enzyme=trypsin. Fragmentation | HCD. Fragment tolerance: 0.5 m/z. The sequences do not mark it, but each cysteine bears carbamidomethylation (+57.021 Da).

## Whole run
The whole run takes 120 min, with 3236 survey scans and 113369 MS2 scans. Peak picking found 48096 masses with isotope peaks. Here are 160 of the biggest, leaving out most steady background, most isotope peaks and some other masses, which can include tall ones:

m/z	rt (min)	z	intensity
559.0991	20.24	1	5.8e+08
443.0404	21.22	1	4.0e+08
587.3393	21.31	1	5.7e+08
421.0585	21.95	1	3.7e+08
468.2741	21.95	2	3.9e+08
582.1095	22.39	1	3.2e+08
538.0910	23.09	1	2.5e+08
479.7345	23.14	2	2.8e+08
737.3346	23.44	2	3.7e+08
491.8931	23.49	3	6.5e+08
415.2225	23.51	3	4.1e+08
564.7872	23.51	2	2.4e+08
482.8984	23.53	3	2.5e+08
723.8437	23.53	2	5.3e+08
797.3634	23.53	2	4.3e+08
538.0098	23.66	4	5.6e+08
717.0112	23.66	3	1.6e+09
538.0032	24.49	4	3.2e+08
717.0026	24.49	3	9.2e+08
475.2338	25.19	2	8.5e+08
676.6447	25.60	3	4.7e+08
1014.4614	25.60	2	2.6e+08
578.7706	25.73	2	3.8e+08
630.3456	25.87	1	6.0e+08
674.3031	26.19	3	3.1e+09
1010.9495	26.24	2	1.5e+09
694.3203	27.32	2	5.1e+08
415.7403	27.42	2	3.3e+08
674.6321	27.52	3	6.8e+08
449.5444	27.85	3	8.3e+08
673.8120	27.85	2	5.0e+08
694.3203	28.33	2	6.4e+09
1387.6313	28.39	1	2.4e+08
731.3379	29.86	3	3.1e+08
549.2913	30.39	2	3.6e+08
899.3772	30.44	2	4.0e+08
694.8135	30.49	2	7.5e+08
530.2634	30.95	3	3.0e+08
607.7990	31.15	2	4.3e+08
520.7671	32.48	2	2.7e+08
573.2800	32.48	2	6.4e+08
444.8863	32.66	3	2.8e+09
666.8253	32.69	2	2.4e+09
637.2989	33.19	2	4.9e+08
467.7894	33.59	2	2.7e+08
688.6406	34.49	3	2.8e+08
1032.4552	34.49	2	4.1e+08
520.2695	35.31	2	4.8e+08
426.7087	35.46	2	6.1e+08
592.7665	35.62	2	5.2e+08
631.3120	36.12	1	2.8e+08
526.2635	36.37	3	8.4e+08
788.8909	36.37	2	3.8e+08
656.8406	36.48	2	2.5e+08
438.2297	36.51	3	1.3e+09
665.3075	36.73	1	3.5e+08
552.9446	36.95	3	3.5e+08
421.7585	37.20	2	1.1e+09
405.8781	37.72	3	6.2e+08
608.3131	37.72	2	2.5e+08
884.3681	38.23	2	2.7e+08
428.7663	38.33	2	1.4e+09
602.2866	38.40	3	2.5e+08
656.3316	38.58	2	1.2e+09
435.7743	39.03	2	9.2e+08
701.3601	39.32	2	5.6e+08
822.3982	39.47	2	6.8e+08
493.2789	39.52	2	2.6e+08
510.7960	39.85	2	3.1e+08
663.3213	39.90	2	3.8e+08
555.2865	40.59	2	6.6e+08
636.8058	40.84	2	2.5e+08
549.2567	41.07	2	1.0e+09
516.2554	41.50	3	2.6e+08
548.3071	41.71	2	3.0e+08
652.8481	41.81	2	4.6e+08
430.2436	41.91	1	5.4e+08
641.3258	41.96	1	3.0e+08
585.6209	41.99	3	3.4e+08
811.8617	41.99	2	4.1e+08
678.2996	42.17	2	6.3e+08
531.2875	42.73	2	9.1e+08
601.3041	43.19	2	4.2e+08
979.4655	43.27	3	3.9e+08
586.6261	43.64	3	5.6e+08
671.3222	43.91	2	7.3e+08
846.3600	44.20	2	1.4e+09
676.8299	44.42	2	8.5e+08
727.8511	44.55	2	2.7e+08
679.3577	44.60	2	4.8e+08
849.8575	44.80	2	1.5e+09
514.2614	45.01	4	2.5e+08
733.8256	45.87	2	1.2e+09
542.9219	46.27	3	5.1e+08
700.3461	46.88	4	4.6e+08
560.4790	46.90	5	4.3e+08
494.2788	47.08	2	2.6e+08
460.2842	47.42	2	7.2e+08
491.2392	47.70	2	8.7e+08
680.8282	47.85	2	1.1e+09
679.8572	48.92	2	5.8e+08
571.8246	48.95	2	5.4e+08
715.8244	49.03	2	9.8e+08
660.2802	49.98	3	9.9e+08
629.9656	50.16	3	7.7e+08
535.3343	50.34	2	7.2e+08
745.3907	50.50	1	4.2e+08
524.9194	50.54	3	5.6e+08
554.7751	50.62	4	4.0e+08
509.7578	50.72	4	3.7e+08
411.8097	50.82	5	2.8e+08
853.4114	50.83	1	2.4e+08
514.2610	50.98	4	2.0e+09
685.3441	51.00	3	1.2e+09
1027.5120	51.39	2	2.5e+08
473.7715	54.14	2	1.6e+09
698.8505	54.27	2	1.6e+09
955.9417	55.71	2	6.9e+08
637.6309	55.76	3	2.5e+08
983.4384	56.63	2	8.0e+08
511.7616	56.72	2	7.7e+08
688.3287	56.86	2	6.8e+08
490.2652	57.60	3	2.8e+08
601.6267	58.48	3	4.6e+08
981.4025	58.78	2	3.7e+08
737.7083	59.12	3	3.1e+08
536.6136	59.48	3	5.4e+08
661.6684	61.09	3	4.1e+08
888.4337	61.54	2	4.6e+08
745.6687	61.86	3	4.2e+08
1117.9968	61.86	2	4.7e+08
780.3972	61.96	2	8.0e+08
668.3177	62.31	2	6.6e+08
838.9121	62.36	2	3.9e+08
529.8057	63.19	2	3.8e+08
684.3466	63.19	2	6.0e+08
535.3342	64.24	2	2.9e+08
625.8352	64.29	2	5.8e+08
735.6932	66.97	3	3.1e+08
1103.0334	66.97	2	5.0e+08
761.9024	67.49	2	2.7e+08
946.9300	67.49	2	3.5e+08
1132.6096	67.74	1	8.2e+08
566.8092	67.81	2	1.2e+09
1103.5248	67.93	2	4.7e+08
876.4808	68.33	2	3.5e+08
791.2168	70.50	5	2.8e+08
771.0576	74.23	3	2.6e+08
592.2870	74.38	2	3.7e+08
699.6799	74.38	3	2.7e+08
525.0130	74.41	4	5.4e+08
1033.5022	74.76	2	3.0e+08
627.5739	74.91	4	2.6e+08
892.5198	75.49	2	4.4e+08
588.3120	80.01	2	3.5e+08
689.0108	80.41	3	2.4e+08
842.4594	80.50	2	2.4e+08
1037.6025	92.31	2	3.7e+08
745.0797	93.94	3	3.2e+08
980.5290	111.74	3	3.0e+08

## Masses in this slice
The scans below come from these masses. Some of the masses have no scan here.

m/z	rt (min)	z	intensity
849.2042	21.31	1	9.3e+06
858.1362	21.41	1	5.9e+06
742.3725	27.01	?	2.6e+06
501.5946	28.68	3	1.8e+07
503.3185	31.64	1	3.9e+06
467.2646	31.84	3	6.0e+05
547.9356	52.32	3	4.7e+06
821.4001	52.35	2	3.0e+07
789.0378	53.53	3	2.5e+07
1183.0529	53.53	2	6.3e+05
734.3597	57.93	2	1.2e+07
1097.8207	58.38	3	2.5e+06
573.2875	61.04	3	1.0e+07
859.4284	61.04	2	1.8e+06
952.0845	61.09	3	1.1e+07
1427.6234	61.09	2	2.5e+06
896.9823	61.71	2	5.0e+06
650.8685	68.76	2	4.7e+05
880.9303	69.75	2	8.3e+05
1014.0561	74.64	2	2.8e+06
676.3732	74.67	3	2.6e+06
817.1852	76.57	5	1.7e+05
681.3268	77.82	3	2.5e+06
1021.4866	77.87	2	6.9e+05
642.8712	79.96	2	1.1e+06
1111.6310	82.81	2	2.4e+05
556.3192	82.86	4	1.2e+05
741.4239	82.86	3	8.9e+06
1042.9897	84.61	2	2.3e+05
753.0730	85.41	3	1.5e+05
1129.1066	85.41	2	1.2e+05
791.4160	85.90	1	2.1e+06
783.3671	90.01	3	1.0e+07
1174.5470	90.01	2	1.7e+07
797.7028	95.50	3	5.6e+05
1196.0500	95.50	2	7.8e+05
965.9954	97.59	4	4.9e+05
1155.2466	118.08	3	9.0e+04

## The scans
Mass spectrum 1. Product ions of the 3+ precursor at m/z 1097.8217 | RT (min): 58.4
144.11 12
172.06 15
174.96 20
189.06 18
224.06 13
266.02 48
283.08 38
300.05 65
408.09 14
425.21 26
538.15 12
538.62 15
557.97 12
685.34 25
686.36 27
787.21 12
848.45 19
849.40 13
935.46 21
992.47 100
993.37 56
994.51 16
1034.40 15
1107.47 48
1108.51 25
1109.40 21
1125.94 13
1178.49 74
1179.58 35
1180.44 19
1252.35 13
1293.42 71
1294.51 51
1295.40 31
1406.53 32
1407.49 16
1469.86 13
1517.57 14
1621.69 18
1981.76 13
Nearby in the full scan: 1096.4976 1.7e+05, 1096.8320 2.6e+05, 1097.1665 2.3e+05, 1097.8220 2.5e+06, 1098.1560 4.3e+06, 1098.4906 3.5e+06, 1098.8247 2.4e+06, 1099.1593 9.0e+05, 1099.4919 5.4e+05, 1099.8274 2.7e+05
Fragment ions: y8 992.47, y10 1178.49, y11 1293.42, y8 iso1 993.37, y11 iso1 1294.51, y9 1107.47, y10 iso1 1179.58, y12 1406.53, y3 425.21, y9 iso1 1108.51, y5 685.34, y7 935.46, y1 174.96, y6 848.45, y12 iso1 1407.49, y18 2+ 1034.40, y3-NH3 408.09, y13-NH3 1517.57, y6 iso1 849.40, y20 3+ 787.21, y4 538.15
Match: DEQ(+0.98)PESEDKYHTTPPQLDADGSYFLYSR as its M+2 isotope
Confidence in the match: 50%
Not ruled out: DEQPESEDKYHTTPPQ(+0.98)LDADGSYFLYSR as its M+2 isotope (prob. 35%); DEQPESEDKYHTTPPQLDADGSYFLYSR as its M+3 isotope (prob. 5%)

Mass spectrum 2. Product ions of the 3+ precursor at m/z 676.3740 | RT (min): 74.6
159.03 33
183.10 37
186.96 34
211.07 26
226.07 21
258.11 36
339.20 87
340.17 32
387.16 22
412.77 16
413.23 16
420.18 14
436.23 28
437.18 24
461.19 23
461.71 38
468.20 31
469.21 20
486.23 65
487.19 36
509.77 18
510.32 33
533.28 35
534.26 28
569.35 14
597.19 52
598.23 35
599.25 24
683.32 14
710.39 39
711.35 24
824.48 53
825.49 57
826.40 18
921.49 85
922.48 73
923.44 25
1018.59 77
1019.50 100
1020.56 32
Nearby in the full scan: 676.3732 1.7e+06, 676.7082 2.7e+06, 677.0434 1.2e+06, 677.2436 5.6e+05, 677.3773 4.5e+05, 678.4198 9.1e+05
Fragment ions: y8 921.49, y9 1018.59, y4 486.23, y7 824.48, b2 186.96, a2 159.03, y8 2+ 461.19, y9 2+ 509.77, y7 2+ 413.23
Match: DAIPLQEELPPPQLPLEK
Confidence in the match: 90%
Not ruled out: none

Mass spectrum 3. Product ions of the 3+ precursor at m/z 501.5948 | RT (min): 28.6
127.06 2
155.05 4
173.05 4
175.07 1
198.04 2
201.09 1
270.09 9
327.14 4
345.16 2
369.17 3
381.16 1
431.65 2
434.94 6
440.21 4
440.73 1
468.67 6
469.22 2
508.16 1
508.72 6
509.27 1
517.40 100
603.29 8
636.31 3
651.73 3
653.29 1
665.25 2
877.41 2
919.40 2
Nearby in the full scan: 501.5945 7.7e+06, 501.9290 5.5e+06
Fragment ions: y10 2+ 517.40, a3 270.09, y12 2+ 603.29, y9 2+ 468.67, y13 3+ 434.94, y8 2+ 440.21, a2 173.05, y3 369.17, y13 2+ 651.73, y6-NH3 636.31, b14 2+ 665.25, b2 201.09
Match: LSPGDPGPEGARPPR
Confidence in the match: 99%
Not ruled out: none

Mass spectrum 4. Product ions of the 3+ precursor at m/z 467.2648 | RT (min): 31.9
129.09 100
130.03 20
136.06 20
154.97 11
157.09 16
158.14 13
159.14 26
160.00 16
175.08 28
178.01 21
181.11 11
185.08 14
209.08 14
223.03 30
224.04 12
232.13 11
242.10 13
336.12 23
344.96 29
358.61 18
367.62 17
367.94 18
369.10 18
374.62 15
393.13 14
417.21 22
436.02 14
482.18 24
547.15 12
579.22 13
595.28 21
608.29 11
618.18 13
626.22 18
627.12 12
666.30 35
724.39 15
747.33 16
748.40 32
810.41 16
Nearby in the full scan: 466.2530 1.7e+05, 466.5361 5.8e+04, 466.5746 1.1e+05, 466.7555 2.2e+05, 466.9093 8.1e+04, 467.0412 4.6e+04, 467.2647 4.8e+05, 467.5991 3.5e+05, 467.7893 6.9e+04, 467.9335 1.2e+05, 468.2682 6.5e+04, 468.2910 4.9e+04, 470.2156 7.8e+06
Fragment ions: y6 666.30, y6 3+ 223.03, y1 175.08, y4 482.18, y5 595.28, b6 2+ 367.94, b6-H2O 2+ 358.61, y3 2+ or b3-H2O 2+ 185.08, b5-H2O 579.22, y2 232.13
Match: EEKPLHALLHGR
Confidence in the match: 99%
Not ruled out: none

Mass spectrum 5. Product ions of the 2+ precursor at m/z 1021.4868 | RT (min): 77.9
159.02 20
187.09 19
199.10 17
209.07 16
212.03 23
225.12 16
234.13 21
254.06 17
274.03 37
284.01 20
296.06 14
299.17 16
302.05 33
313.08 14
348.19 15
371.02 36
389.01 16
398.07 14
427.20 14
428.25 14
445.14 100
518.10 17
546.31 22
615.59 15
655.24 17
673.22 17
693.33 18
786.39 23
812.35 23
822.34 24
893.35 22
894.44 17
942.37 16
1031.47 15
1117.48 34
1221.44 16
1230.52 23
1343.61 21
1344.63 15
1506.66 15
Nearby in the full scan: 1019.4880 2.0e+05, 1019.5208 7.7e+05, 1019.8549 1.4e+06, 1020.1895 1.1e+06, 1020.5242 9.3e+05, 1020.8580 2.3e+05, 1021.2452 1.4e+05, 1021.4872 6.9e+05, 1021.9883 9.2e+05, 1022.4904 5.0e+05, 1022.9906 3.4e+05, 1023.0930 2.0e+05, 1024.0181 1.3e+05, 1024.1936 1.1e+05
Fragment ions: y4 445.14, a2 274.03, b3-H2O 371.02, y10 1117.48, b2 302.05, y7 822.34, y11 1230.52, b6 812.35, y8 893.35, y5 546.31, y2 234.13, y12 1343.61, b2-H2O 284.01, Imm-W 159.02, y6 693.33, b4-H2O 518.10, b3 389.01, y13 1506.66, y3 348.19, y12 iso1 1344.63, y4-H2O 427.20
Match: DWSFYLLSHAEFTPNSK
Confidence in the match: 99%
Not ruled out: none

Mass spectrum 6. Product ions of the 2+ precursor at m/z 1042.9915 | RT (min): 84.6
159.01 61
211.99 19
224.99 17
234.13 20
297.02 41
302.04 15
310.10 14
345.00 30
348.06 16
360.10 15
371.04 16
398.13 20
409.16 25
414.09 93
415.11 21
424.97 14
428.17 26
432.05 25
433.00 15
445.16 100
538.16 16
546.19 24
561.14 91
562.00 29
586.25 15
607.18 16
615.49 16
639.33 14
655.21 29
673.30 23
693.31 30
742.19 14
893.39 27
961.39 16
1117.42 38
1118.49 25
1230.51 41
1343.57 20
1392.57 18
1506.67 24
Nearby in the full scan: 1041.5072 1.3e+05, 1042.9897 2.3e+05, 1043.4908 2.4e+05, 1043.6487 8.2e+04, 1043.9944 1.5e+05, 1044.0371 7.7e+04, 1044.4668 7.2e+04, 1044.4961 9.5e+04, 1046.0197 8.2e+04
Against scan 5, this peptide measures about 43.01 Da heavier. The peaks in common include that scan's y4, y5, y6, y8, y10, y11, y12 and y13. Shifted by that mass: that scan's b2 to 345.00, b3 to 432.05.
Fragment ions: y4 445.16, b3-H2O 414.09, b4-H2O 561.14, Imm-W 159.01, y11 1230.51, y10 1117.42, y6 693.31, b2 345.00, b4-H2O iso1 562.00, y8 893.39, y4-NH3 428.17, y10 iso1 1118.49, b3 432.05, y5 546.19, y13 1506.67, b3-H2O iso1 415.11, y2 234.13, y12 1343.57, b11 1392.57, y3 348.06, b5 742.19
Match: (+43.01)-DWSFYLLSHAEFTPNSK
Confidence in the match: 85%
Not ruled out: none

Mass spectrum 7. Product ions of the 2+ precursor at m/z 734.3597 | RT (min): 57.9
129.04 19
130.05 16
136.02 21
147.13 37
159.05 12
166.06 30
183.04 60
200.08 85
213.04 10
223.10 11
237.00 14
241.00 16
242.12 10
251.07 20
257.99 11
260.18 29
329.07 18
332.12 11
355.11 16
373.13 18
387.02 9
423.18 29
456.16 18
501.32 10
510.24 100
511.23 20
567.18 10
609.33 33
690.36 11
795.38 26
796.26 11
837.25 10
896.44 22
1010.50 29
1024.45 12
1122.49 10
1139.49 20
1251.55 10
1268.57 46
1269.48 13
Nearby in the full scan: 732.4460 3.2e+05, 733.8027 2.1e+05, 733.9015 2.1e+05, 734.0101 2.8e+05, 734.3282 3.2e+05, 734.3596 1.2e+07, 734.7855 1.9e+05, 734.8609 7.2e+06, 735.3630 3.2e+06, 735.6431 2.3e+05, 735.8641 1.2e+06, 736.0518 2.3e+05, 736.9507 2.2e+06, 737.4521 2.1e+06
Fragment ions: y4 510.24, b2 200.08, b2-NH3 183.04, y10 1268.57, y1 147.13, y5 609.33, y3 423.18, y2 260.18, y8 1010.50, y6 795.38, y7 896.44, Imm-Y 136.02, y9 1139.49, y4 iso1 511.23, y1-H2O 129.04, b3 329.07, y10 iso1 1269.48, Imm-W 159.05, y6 iso1 796.26, y9-NH3 1122.49, y10-NH3 1251.55
Match: AQEENTWVSYLK
Confidence in the match: 99%
Not ruled out: none

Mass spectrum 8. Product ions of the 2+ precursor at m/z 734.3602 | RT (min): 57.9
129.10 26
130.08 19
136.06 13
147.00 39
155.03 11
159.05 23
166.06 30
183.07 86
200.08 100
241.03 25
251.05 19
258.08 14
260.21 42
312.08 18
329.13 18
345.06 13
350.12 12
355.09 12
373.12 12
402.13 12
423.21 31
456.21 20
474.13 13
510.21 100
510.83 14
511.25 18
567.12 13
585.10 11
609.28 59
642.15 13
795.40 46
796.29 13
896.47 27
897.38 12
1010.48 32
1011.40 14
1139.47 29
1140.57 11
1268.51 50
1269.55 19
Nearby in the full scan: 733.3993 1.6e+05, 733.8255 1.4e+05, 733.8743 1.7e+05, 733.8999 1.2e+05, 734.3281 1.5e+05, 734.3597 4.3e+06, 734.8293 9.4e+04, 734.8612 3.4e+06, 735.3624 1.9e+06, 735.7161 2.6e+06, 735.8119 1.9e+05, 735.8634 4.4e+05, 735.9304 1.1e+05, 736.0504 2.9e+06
Same precursor as scan 7 and at about the same time. Shared peaks include that scan's y3, y4, y5, y6, y7, y8, y9 and y10.
Fragment ions: y4 510.21, b2 200.08, b2-NH3 183.07, y5 609.28, y10 1268.51, y6 795.40, y2 260.21, y1 147.00, y8 1010.48, y3 423.21, y9 1139.47, y7 896.47, y1-H2O 129.10, Imm-W 159.05, y10 iso1 1269.55, b3-NH3 312.08, b3 329.13, y8 iso1 1011.40, Imm-Y 136.06, y6 iso1 796.29, y7 iso1 897.38, y9 iso1 1140.57
Match: AQEENTWVSYLK
Confidence in the match: 99%
Not ruled out: none

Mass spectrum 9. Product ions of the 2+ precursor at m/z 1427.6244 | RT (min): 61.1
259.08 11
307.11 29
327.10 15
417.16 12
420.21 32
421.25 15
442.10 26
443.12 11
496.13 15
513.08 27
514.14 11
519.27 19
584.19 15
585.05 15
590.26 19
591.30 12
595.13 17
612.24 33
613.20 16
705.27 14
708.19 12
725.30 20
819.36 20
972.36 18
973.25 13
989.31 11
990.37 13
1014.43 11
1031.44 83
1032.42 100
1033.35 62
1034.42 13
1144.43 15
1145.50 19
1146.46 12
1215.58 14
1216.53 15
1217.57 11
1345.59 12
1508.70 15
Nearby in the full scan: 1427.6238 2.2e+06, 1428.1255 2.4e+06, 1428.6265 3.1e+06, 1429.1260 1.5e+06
Fragment ions: y9 1031.44, y3 420.21, y2 307.11, y7 819.36, y5 590.26, y4 519.27, b9-NH3 972.36, y10 1144.43, y11 1215.58, y6 705.27, b9-NH3 iso1 973.25, b9 989.31, y9-NH3 1014.43
Match: VTGEEEDNDVCVYEALPDNDAVLCK
Confidence in the match: 90%
Not ruled out: none

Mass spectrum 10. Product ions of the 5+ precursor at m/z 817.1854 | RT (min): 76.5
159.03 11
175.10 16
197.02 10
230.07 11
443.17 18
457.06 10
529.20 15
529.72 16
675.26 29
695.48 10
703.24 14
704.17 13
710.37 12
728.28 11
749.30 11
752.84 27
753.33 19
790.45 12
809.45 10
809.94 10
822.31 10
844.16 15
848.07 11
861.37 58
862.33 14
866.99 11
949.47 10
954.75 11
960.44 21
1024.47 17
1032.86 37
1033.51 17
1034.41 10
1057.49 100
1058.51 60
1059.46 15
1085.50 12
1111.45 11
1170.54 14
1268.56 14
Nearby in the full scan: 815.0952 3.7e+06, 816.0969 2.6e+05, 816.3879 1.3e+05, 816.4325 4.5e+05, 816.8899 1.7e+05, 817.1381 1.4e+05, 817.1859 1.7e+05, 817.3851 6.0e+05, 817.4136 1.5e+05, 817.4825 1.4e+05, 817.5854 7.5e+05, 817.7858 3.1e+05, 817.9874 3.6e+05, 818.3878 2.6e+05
Fragment ions: y8 1057.49, y8 iso1 1058.51, y6 861.37, b19 2+ 1032.86, y5 675.26, b14 2+ 752.84, y7 960.44, b4 443.17, y1 175.10, y4-NH3 or y8 2+ 529.20, y9 1170.54, y10-NH3 or b12 1268.56, y6 iso1 862.33, b7-H2O 710.37, b16 2+ 866.99, b7 728.28, Imm-W 159.03, b15 2+ 809.94, y22 3+ or y14 2+ 822.31
Match: KGAWPSTLLSVQHVIDCGDAGSCEGGNDLPVWEYAHR
Confidence in the match: 90%
Not ruled out: none

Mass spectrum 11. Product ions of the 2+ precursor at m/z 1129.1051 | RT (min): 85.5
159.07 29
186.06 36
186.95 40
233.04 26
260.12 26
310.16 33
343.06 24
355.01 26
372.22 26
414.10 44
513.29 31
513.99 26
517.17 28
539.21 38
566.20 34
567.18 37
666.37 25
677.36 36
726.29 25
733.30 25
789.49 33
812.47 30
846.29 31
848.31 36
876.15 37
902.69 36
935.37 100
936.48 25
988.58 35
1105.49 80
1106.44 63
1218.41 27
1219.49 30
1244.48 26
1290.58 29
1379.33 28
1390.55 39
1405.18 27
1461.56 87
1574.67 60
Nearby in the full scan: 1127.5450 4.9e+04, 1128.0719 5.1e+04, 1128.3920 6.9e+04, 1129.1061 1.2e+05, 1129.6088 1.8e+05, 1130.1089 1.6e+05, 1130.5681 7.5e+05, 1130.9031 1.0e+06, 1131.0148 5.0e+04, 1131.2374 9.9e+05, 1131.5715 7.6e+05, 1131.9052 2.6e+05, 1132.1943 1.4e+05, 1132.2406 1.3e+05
Fragment ions: y10 935.37, y16 1461.56, y12 1105.49, y12 iso1 1106.44, y17 1574.67, y15 1390.55, b6-NH3 567.18, y6 677.36, y9 848.31, b6-H2O 566.20, y13 1218.41, y2 260.12, b7-NH3 666.37, y10 iso1 936.48
Match: AVLGENVIATALGLSGGGSQSDLK
Confidence in the match: 90%
Not ruled out: none

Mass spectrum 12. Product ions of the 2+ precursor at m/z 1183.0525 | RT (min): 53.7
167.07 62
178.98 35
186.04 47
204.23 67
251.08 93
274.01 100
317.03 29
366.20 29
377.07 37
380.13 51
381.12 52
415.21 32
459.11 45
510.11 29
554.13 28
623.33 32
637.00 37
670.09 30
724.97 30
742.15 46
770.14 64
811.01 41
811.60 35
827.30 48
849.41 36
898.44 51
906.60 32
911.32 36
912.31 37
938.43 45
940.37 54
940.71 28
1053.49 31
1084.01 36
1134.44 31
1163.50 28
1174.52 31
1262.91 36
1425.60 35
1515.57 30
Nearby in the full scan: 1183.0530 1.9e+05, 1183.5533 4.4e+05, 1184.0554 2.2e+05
Fragment ions: b2 251.08, b6 or y14 2+ 770.14, b8 940.37, b3 380.13, b7 827.30, y8 938.43, y3 377.07, y13 1425.60, b5 623.33, y9 1053.49
Match: LHENEFGIASTLDSSQCVTEK
Confidence in the match: 90%
Not ruled out: none

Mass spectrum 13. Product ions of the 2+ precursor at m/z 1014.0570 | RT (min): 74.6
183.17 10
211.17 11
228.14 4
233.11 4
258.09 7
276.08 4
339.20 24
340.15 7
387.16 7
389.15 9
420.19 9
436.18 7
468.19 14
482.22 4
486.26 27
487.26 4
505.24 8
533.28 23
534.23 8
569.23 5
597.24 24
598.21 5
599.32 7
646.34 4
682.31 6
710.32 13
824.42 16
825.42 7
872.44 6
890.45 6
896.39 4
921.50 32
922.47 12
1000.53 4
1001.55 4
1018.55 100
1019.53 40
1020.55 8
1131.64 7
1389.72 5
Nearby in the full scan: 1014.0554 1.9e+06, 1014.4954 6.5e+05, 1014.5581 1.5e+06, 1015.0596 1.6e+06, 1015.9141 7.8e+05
The same neutral mass as scan 2, at another charge and at about the same time. Shared peaks include that scan's y4, y7, y8 and y9.
Fragment ions: y9 1018.55, y9 iso1 1019.53, y8 921.50, y4 486.26, y7 824.42, y4-H2O 468.19, y6-NH3 710.32, y8 iso1 922.47, y3 389.15, y10 1131.64, y2-H2O 258.09, y7 iso1 825.42, y5 599.32, y12 1389.72, a5 482.22, b8 896.39, y9-H2O 1000.53, y4 iso1 487.26, y2 276.08
Match: DAIPLQEELPPPQLPLEK
Confidence in the match: 99%
Not ruled out: none

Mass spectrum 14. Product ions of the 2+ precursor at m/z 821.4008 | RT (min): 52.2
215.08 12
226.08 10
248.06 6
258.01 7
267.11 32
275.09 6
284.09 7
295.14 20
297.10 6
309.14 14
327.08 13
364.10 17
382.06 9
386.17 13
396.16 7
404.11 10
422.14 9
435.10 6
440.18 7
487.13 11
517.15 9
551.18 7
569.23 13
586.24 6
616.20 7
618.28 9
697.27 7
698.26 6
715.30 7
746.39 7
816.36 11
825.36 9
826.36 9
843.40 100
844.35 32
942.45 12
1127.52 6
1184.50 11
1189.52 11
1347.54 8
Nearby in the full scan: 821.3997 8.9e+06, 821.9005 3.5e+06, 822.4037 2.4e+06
Fragment ions: y8 843.40, y8 iso1 844.35, a2 267.11, b2 295.14, b3-H2O 364.10, y3-H2O 386.17, y9 942.45, y11 1189.52, y3 404.11, y5 618.28, b3 382.06, y8-H2O 825.36, y4 517.15, y8 2+ 422.14, y13 1347.54, y2-NH3 258.01, y7 746.39, y11-H2O 2+ 586.24, b4-H2O 435.10, y2 275.09
Match: FFSASCVPGATIEQK
Confidence in the match: 99%
Not ruled out: none

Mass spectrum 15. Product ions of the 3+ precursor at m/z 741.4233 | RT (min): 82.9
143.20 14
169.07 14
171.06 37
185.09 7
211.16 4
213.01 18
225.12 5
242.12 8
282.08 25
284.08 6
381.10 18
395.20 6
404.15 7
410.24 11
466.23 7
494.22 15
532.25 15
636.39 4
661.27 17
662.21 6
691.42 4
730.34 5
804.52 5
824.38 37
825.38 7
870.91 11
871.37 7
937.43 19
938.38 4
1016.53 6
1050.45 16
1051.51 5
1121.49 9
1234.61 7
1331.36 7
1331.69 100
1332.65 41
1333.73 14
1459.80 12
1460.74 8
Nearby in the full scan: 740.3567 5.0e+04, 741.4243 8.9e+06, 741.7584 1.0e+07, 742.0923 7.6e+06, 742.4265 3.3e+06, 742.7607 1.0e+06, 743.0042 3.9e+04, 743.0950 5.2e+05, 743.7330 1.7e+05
Fragment ions: y12 1331.69, y12 iso1 1332.65, b2 171.06, y7 824.38, y8 937.43, y6 661.27, y9 1050.45, y5 532.25, a2 143.20, y13 1459.80, y16 2+ 870.91, y10 1121.49, y13 iso1 1460.74, a3 242.12, y7 iso1 825.38, y11 1234.61, y4 404.15, y6 iso1 662.21, y9 iso1 1051.51, y13 2+ 730.34, y8 iso1 938.38
Match: AVVPDPALKPLALLYEQAASR
Confidence in the match: 99%
Not ruled out: none

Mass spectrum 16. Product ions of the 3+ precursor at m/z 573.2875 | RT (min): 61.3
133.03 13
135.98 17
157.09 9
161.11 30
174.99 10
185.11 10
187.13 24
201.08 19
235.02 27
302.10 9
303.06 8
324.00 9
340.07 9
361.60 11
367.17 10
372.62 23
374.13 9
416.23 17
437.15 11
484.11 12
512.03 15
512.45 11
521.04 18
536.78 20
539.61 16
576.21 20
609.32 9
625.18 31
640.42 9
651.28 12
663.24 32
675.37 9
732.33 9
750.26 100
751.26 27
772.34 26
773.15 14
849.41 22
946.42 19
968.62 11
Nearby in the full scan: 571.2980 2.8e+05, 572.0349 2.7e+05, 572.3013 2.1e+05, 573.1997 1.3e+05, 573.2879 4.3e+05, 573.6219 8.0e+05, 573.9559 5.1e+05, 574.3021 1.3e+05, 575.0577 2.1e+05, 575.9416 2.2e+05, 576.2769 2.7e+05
Fragment ions: y6 750.26, y5 663.24, b5 625.18, a2 161.11, y6 iso1 751.26, b6 or b13 2+ 772.34, y7 849.41, y4 576.21, y8 946.42, y3 416.23, b4 512.03, y1 174.99, y1-H2O 157.09, y6-H2O 732.33
Match: STWHIFPVSSCIQR
Confidence in the match: 99%
Not ruled out: none

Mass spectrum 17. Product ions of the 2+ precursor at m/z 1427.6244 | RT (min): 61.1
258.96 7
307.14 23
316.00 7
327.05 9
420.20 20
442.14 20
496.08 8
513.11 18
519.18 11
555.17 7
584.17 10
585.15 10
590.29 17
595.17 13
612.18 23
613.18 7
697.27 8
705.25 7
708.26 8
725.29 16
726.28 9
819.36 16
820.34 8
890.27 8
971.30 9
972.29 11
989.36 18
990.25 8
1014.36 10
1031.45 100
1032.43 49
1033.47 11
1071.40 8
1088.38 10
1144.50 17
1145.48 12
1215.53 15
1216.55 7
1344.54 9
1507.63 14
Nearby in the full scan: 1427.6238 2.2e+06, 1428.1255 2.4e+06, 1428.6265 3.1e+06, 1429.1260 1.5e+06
The same precursor as scan 9 and at about the same time. Recurring here: scan 9's y3, y4, y5, y6, y7, y9, y10 and y11.
Fragment ions: y9 1031.45, y9 iso1 1032.43, y2 307.14, y3 420.20, b9 989.36, y10 1144.50, y5 590.29, y7 819.36, y11 1215.53, y13 1507.63, y10 iso1 1145.48, b9-NH3 972.29, y4 519.18, b10 1088.38, y9-NH3 1014.36, b9-H2O 971.30, y12 1344.54, y7 iso1 820.34, b10-NH3 1071.40, b9 iso1 990.25, y11 iso1 1216.55, y6 705.25
Match: VTGEEEDNDVCVYEALPDNDAVLCK
Confidence in the match: 99%
Not ruled out: none

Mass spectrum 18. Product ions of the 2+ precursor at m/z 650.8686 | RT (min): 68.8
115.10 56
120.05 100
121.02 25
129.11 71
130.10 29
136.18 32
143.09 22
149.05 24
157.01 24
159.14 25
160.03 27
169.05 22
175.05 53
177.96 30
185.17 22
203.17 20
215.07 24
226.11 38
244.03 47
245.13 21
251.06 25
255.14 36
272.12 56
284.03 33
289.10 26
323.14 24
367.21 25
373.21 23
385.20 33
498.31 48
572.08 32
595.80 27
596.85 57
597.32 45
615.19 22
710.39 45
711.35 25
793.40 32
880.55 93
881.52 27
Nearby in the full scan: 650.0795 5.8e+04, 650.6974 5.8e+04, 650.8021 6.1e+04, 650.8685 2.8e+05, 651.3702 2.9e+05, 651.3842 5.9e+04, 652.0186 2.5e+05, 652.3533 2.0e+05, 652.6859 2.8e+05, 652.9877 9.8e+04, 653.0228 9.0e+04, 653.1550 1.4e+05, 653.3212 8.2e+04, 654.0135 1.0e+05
Fragment ions: y2 272.12, b2 115.10, y1 175.05, y4 498.31, b3 244.03, y6 710.39, y5 597.32, b3-H2O 226.11, y2-NH3 255.14, y3 385.20, y6 iso1 711.35, y3-H2O 367.21, y1-H2O 157.01
Match: GGELSM(+15.99)LVLLPR
Confidence in the match: 99%
Not ruled out: none

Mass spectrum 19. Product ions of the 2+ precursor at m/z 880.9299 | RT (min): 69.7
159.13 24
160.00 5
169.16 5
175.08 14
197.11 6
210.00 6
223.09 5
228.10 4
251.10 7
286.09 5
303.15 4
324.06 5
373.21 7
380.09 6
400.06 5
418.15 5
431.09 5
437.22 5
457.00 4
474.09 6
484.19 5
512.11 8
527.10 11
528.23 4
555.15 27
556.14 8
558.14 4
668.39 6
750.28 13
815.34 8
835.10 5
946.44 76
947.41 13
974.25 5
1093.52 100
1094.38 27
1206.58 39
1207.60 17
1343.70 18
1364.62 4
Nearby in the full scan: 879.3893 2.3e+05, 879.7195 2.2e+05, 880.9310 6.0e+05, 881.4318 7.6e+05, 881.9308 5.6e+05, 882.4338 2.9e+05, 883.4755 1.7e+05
Relative to scan 16, the neutral mass is about 43.00 Da heavier. Shared peaks include scan 16's y1, y6 and y8. Shifted by that mass: that scan's b4 to 555.15, b5 to 668.39.
Fragment ions: y9 1093.52, y8 946.44, y10 1206.58, b4 555.15, y9 iso1 1094.38, Imm-W 159.13, y11 1343.70, y10 iso1 1207.60, y1 175.08, y8 iso1 947.41, y6 750.28, a4 527.10, b6 815.34, b4 iso1 556.14, b5 668.39, y2-NH3 286.09, b3 418.15, b3-H2O 400.06, y2 303.15
Match: (+43.01)-STWHIFPVSSCIQR
Confidence in the match: 75%
Not ruled out: none

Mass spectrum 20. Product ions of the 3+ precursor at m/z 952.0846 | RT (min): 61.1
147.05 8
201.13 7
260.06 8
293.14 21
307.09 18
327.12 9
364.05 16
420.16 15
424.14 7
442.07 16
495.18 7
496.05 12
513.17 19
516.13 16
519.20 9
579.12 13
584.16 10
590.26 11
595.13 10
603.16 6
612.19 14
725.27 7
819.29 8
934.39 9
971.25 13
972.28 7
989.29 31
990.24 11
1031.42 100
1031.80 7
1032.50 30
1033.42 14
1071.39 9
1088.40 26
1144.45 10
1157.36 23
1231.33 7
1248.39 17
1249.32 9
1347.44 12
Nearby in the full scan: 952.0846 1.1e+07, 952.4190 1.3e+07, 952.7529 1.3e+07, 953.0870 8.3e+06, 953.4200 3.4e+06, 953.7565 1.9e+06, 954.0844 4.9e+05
The same neutral mass as scan 9, at another charge and at about the same time. The peaks in common include scan 9's b9, y2, y3, y4, y5, y7, y9 and y10.
Fragment ions: y9 1031.42, b9 989.29, b10 1088.40, y2 307.09, b11 1248.39, b5 516.13, y3 420.16, b9-H2O 971.25, b12 1347.44, y5 590.26, b9 iso1 990.24, y10 1144.45, b10-NH3 1071.39, y8 934.39, y4 519.20, b11 iso1 1249.32, y1 147.05, y7 819.29, y4 2+ 260.06, b11-NH3 1231.33, b9 2+ 495.18, b2 201.13
Match: VTGEEEDNDVCVYEALPDNDAVLCK
Confidence in the match: 99%
Not ruled out: none

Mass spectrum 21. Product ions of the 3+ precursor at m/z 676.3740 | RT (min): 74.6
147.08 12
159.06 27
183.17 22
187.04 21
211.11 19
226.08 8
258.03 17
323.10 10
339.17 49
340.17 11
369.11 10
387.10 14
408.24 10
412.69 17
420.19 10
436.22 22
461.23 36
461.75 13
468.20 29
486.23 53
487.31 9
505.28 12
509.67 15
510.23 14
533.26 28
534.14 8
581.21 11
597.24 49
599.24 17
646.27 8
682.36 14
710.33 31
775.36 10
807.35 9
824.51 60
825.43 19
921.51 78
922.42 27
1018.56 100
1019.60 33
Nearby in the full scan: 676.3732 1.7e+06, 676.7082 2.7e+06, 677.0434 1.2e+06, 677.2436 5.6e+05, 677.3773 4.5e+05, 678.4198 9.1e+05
The same precursor as scan 2 and at about the same time. Shared peaks include that scan's b2, y4, y7, y8, y8 2+, y9 and y9 2+.
Fragment ions: y9 1018.56, y8 921.51, y7 824.51, y4 486.23, y8 2+ 461.23, y9 iso1 1019.60, y4-H2O 468.20, y8 iso1 922.42, a2 159.06, b2 187.04, y7 iso1 825.43, y2-H2O 258.03, y7 2+ 412.69, y5 599.24, y9 2+ 509.67, b5 510.23, b9 2+ 505.28, y1 147.08, y4 iso1 487.31
Match: DAIPLQEELPPPQLPLEK
Confidence in the match: 90%
Not ruled out: none

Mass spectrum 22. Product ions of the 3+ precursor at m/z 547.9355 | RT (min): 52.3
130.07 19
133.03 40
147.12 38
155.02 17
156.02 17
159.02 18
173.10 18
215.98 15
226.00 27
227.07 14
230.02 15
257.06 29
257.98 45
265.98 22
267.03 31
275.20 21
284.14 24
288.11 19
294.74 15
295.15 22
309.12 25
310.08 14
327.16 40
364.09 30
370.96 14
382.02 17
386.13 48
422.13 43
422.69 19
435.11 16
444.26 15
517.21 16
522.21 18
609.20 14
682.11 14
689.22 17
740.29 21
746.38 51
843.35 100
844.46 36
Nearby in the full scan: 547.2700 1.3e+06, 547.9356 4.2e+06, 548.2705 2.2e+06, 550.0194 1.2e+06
Same neutral mass as scan 14, at another charge and at about the same time. The peaks in common include scan 14's b2, y2, y4, y7, y8 and y8 2+.
Fragment ions: y8 843.35, y7 746.38, y8 2+ 422.13, y1 147.12, y8 iso1 844.46, a2 267.03, b3-H2O 364.09, b2 295.15, y2 275.20, y1-NH3 130.07, b5-H2O 522.21, b4-H2O 435.11, y4 517.21
Match: FFSASCVPGATIEQK
Confidence in the match: 99%
Not ruled out: none

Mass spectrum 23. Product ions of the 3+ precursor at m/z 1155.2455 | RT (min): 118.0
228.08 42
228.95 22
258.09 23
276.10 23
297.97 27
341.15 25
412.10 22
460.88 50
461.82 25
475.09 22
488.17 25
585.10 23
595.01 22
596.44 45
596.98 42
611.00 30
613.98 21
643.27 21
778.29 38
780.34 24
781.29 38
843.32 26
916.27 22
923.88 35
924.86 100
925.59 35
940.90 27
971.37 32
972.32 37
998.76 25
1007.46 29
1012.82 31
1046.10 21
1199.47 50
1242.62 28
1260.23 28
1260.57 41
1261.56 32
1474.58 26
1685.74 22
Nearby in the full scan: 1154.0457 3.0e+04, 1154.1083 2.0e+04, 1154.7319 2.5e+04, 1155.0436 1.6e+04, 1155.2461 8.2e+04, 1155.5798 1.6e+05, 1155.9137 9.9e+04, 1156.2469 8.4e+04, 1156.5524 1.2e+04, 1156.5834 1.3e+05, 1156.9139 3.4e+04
Fragment ions: b11 1199.47, y12 1260.57, y6 778.29, b16-H2O 2+ or b16-NH3 2+ 923.88, y12 iso1 1261.56, b9 971.37, b23-H2O 2+ or y12-H2O 1242.62, b13 1474.58, b8 843.32, b18 2+ 1046.10, a6 643.27
Match: KLDLNSDGQLDFQEFLNLIGGLAIACHESFV
Confidence in the match: 60%
Not ruled out: none

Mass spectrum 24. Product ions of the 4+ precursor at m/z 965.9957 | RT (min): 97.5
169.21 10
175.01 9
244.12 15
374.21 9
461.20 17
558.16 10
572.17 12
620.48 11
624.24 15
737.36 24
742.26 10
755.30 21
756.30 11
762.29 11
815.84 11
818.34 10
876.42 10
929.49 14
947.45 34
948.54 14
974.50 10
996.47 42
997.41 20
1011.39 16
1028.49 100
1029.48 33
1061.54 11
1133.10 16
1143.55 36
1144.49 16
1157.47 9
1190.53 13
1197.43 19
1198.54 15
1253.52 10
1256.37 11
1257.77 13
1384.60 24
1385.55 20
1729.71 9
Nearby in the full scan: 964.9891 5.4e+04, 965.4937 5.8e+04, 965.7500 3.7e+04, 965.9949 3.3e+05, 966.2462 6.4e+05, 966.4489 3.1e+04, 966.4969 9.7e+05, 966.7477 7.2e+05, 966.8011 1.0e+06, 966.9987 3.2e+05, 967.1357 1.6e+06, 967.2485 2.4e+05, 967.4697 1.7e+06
Fragment ions: y8 1028.49, b9 996.47, b10 1143.55, y8 iso1 1029.48, y11 1384.60, b7-H2O 737.36, b7 755.30, y11 iso1 1385.55, b9 iso1 997.41, y19 2+ or y29-H2O 3+ 1197.43, b5-H2O 461.20, y8-NH3 or y16 2+ 1011.39, b10 iso1 1144.49, y15 2+ 929.49, y13 2+ 815.84, b7 iso1 756.30, y6 818.34, y20 2+ or y10-NH3 1253.52, y12 2+ 742.26, y1 175.01, y14 1729.71
Match: VPGQPFELQFLVLENEYQVFVNNKPICQFAHR
Confidence in the match: 90%
Not ruled out: none

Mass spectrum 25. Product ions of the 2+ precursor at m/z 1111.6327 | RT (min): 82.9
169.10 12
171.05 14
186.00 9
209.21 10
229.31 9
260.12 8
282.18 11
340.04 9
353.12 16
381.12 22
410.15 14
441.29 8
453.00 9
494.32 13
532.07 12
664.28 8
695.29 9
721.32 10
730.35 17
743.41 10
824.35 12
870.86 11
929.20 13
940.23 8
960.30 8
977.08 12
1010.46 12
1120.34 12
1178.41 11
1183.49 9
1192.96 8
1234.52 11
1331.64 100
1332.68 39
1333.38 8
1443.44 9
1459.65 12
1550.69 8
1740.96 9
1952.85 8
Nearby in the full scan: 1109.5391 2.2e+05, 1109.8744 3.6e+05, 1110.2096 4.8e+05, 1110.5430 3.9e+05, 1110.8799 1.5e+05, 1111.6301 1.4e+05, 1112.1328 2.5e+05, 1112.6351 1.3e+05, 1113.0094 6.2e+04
Same neutral mass as scan 15, at another charge and at about the same time. Recurring here: that scan's b2, y5, y7, y11, y12, y13, y13 2+ and y16 2+.
Fragment ions: y12 1331.64, y12 iso1 1332.68, y13 2+ 730.35, b2 171.05, y7 824.35, y18 2+ 977.08, y13 1459.65, y5 532.07, y16 2+ 870.86, y11 1234.52, y13-H2O 2+ 721.32, y16 1740.96, a10 960.30, y18 1952.85
Match: AVVPDPALKPLALLYEQAASR
Confidence in the match: 90%
Not ruled out: none

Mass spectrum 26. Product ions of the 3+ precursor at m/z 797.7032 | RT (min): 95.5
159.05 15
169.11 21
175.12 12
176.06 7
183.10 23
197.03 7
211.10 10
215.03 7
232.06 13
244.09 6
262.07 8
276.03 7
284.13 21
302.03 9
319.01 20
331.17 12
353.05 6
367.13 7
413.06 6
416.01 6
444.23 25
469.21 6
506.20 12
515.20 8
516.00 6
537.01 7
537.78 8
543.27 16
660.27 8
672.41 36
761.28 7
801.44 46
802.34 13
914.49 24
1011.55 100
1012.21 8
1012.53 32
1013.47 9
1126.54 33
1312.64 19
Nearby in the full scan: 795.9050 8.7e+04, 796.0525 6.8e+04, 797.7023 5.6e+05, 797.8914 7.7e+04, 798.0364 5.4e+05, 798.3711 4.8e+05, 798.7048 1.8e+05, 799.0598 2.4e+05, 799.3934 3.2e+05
Fragment ions: y9 1011.55, y7 801.44, y6 672.41, y10 1126.54, y4 444.23, y8 914.49, b2 319.01, y11 1312.64, y5 543.27, y7 iso1 802.34, y2 232.06, y9 2+ 506.20, y3 331.17, y1 175.12, b2-NH3 or b5 2+ 302.03, b4 515.20, y2-NH3 215.03, b3 416.01
Match: (+43.01)-DCPVSSFNEWDPLEEVIVGR
Confidence in the match: 90%
Not ruled out: none

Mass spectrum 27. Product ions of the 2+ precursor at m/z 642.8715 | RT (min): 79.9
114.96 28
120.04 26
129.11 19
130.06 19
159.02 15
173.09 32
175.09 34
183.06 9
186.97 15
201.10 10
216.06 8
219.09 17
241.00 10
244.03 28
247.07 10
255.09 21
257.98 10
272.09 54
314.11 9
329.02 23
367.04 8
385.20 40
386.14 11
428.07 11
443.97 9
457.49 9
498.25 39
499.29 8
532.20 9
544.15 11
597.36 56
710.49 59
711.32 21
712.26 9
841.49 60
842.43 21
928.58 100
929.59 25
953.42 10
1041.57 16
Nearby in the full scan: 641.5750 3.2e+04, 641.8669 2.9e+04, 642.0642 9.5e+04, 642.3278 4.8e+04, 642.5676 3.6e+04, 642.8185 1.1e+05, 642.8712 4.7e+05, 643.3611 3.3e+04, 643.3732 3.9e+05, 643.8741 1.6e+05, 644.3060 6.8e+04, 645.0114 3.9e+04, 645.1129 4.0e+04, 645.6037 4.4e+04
Against scan 18, this peptide measures about 15.99 Da lighter. The peaks in common include scan 18's b2, b3, y1, y2, y3, y4, y5 and y6.
Fragment ions: y8 928.58, y7 841.49, y6 710.49, y5 597.36, y2 272.09, y3 385.20, y4 498.25, y1 175.09, b3 244.03, b2 114.96, y8 iso1 929.59, y2-NH3 255.09, y6 iso1 711.32, y7 iso1 842.43, y9 1041.57, y3 iso1 386.14, a3 216.06, y4 iso1 499.29
Match: GGELSMLVLLPR
Confidence in the match: 99%
Not ruled out: none

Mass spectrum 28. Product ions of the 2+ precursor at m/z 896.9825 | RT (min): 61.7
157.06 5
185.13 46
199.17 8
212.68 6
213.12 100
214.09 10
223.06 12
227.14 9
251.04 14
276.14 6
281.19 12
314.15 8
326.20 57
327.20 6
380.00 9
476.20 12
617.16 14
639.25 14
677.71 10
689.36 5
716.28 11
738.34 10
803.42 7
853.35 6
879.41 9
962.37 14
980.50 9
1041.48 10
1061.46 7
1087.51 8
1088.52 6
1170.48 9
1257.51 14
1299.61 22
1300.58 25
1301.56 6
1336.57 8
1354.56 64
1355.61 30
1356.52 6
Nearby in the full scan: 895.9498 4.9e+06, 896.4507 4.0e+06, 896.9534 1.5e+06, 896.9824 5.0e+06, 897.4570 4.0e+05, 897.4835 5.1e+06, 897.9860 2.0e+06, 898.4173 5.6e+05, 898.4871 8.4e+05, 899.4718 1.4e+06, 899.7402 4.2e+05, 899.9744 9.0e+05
Fragment ions: b2 213.12, y12 1354.56, b3 326.20, a2 185.13, y12 iso1 1355.61, b12-NH3 1300.58, b12-H2O 1299.61, y5 639.25, y11 1257.51, y4 476.20, y12 2+ 677.71, y6 738.34, y9 1041.48, y10 1170.48, y12-H2O 1336.57, y7 853.35, y2 276.14, b12-NH3 iso1 1301.56
Match: VILLPSESTDVYTVEK
Confidence in the match: 99%
Not ruled out: none

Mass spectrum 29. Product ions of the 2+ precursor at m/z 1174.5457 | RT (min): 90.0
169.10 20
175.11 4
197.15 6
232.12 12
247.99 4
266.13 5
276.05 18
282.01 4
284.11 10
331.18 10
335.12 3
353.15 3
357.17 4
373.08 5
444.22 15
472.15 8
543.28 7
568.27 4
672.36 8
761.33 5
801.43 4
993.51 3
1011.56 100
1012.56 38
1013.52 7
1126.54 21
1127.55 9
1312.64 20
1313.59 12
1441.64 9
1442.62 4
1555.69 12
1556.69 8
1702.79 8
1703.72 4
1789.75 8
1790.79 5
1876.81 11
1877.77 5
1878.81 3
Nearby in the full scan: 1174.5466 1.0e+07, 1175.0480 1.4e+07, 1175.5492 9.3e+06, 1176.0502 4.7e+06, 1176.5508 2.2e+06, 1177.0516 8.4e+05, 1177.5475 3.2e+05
Compared with scan 26, this peptide measures about 43.01 Da lighter. Recurring here: that scan's y3, y4, y5, y6, y7, y9, y10 and y11. Moved by the same mass: that scan's b2 to 276.05, b3 to 373.08, b4 to 472.15.
Fragment ions: y9 1011.56, y9 iso1 1012.56, y10 1126.54, y11 1312.64, b2 276.05, y4 444.22, y13 1555.69, y11 iso1 1313.59, y2 232.12, y16 1876.81, y3 331.18, y12 1441.64, y10 iso1 1127.55, y14 1702.79, y6 672.36, y13 iso1 1556.69, b4 472.15, y15 1789.75, y5 543.28, y16 iso1 1877.77, b3 373.08, y15 iso1 1790.79, y12 iso1 1442.62, y14 iso1 1703.72, y1 175.11, y7 801.43, a2 247.99, y9-H2O 993.51
Match: DCPVSSFNEWDPLEEVIVGR
Confidence in the match: 99%
Not ruled out: none

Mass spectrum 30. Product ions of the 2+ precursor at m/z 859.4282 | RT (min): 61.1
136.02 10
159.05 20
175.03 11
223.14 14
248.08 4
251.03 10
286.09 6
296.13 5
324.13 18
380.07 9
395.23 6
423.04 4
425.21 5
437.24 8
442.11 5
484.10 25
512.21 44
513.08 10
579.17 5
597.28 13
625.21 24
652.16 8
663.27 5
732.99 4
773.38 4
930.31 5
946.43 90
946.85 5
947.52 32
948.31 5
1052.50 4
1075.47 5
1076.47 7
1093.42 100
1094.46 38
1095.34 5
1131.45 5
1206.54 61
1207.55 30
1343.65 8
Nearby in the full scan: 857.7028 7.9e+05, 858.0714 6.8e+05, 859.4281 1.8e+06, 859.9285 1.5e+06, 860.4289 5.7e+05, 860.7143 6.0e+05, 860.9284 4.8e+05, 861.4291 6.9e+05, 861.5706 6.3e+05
Same neutral mass as scan 16, at another charge and at about the same time. Shared peaks include that scan's b4, b5, y1, y5 and y8.
Fragment ions: y9 1093.42, y8 946.43, y10 1206.54, b4 512.21, y9 iso1 1094.46, y10 iso1 1207.55, a4 484.10, b5 625.21, Imm-W 159.05, a5 597.28, y1 175.03, b4 iso1 513.08, y11 1343.65, y9-NH3 1076.47, y2-NH3 286.09, y9-H2O 1075.47, y5 663.27, y7 2+ 425.21
Match: STWHIFPVSSCIQR
Confidence in the match: 99%
Not ruled out: none

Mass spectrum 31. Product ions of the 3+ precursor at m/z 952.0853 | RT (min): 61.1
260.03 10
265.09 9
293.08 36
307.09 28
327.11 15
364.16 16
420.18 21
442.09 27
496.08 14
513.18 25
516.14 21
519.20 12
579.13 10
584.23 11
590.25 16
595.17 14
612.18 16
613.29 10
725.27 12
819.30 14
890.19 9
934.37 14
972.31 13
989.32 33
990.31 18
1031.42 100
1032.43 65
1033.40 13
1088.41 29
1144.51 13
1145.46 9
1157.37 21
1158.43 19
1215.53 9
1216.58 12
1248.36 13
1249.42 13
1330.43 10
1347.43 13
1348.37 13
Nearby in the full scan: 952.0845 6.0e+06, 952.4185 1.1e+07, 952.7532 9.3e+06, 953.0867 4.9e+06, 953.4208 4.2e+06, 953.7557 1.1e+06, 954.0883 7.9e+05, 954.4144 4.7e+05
Same neutral mass as scan 9, at another charge and at about the same time. Shared peaks include scan 9's y2, y3, y4, y5, y7, y9, y10 and y11.
Fragment ions: y9 1031.42, y9 iso1 1032.43, b9 989.32, b10 1088.41, y2 307.09, b5 516.14, y3 420.18, b9 iso1 990.31, y5 590.25, y7 819.30, y8 934.37, b12 1347.43, b9-NH3 972.31, b11 1248.36, b12 iso1 1348.37, y10 1144.51, y4 519.20, y4 2+ 260.03, b12-NH3 1330.43, y10 iso1 1145.46, y11 1215.53
Match: VTGEEEDNDVCVYEALPDNDAVLCK
Confidence in the match: 99%
Not ruled out: none

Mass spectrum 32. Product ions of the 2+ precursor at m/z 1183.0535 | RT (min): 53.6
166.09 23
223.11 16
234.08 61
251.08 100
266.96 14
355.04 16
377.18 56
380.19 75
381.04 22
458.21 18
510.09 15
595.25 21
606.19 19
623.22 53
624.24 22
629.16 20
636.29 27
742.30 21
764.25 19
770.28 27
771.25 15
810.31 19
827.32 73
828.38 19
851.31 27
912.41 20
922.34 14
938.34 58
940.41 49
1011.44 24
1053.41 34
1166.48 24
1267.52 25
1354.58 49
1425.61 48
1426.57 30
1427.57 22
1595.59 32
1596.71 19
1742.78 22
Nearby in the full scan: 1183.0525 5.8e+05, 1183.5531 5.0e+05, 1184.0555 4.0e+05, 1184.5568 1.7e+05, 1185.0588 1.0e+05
The same precursor as scan 12 and at about the same time. Shared peaks include that scan's b3, b5, b7, b8, y3, y8, y9 and y13.
Fragment ions: b2 251.08, b3 380.19, b7 827.32, y8 938.34, y3 377.18, b5 623.22, b8 940.41, y12 1354.58, y13 1425.61, y9 1053.41, y15 1595.59, y13 iso1 1426.57, b6 770.28, y7 851.31, y5 636.29, y11 1267.52, y10 1166.48, b9 1011.44, b3 iso1 381.04, b5 iso1 624.24, y16 1742.78, a5 595.25, a6 742.30, a8 912.41, b7 iso1 828.38, b5-NH3 606.19, b7-NH3 810.31, y15 iso1 1596.71, y6 764.25, y4-H2O 458.21, a2 223.11, b6 iso1 771.25, b8-H2O 922.34
Match: LHENEFGIASTLDSSQCVTEK
Confidence in the match: 99%
Not ruled out: none

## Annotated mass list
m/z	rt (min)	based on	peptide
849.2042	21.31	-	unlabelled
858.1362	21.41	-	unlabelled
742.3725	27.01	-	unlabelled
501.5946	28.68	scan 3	LSPGDPGPEGARPPR
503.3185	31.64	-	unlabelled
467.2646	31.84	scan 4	EEKPLHALLHGR
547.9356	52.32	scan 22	FFSASCVPGATIEQK
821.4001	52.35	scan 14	FFSASCVPGATIEQK
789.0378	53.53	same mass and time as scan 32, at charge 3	LHENEFGIASTLDSSQCVTEK
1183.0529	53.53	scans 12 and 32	LHENEFGIASTLDSSQCVTEK
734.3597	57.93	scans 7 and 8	AQEENTWVSYLK
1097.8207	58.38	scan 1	DEQ(+0.98)PESEDKYHTTPPQLDADGSYFLYSR as its M+2 isotope (uncertain)
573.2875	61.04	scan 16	STWHIFPVSSCIQR
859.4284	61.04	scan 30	STWHIFPVSSCIQR
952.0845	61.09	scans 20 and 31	VTGEEEDNDVCVYEALPDNDAVLCK
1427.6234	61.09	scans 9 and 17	VTGEEEDNDVCVYEALPDNDAVLCK
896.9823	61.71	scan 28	VILLPSESTDVYTVEK
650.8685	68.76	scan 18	GGELSM(+15.99)LVLLPR
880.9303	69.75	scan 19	(+43.01)-STWHIFPVSSCIQR (uncertain)
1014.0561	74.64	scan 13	DAIPLQEELPPPQLPLEK
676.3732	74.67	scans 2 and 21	DAIPLQEELPPPQLPLEK
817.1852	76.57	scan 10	KGAWPSTLLSVQHVIDCGDAGSCEGGNDLPVWEYAHR
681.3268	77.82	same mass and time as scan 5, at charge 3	DWSFYLLSHAEFTPNSK
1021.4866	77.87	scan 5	DWSFYLLSHAEFTPNSK
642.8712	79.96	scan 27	GGELSMLVLLPR
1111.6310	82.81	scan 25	AVVPDPALKPLALLYEQAASR
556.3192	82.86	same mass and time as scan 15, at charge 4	AVVPDPALKPLALLYEQAASR
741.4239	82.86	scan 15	AVVPDPALKPLALLYEQAASR
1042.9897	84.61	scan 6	(+43.01)-DWSFYLLSHAEFTPNSK
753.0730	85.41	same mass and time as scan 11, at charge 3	AVLGENVIATALGLSGGGSQSDLK
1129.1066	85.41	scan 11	AVLGENVIATALGLSGGGSQSDLK
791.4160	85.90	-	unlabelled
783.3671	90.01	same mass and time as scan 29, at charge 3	DCPVSSFNEWDPLEEVIVGR
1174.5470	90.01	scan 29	DCPVSSFNEWDPLEEVIVGR
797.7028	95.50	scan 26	(+43.01)-DCPVSSFNEWDPLEEVIVGR
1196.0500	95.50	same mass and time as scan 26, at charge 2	(+43.01)-DCPVSSFNEWDPLEEVIVGR
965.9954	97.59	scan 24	VPGQPFELQFLVLENEYQVFVNNKPICQFAHR
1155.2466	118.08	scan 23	KLDLNSDGQLDFQEFLNLIGGLAIACHESFV (uncertain)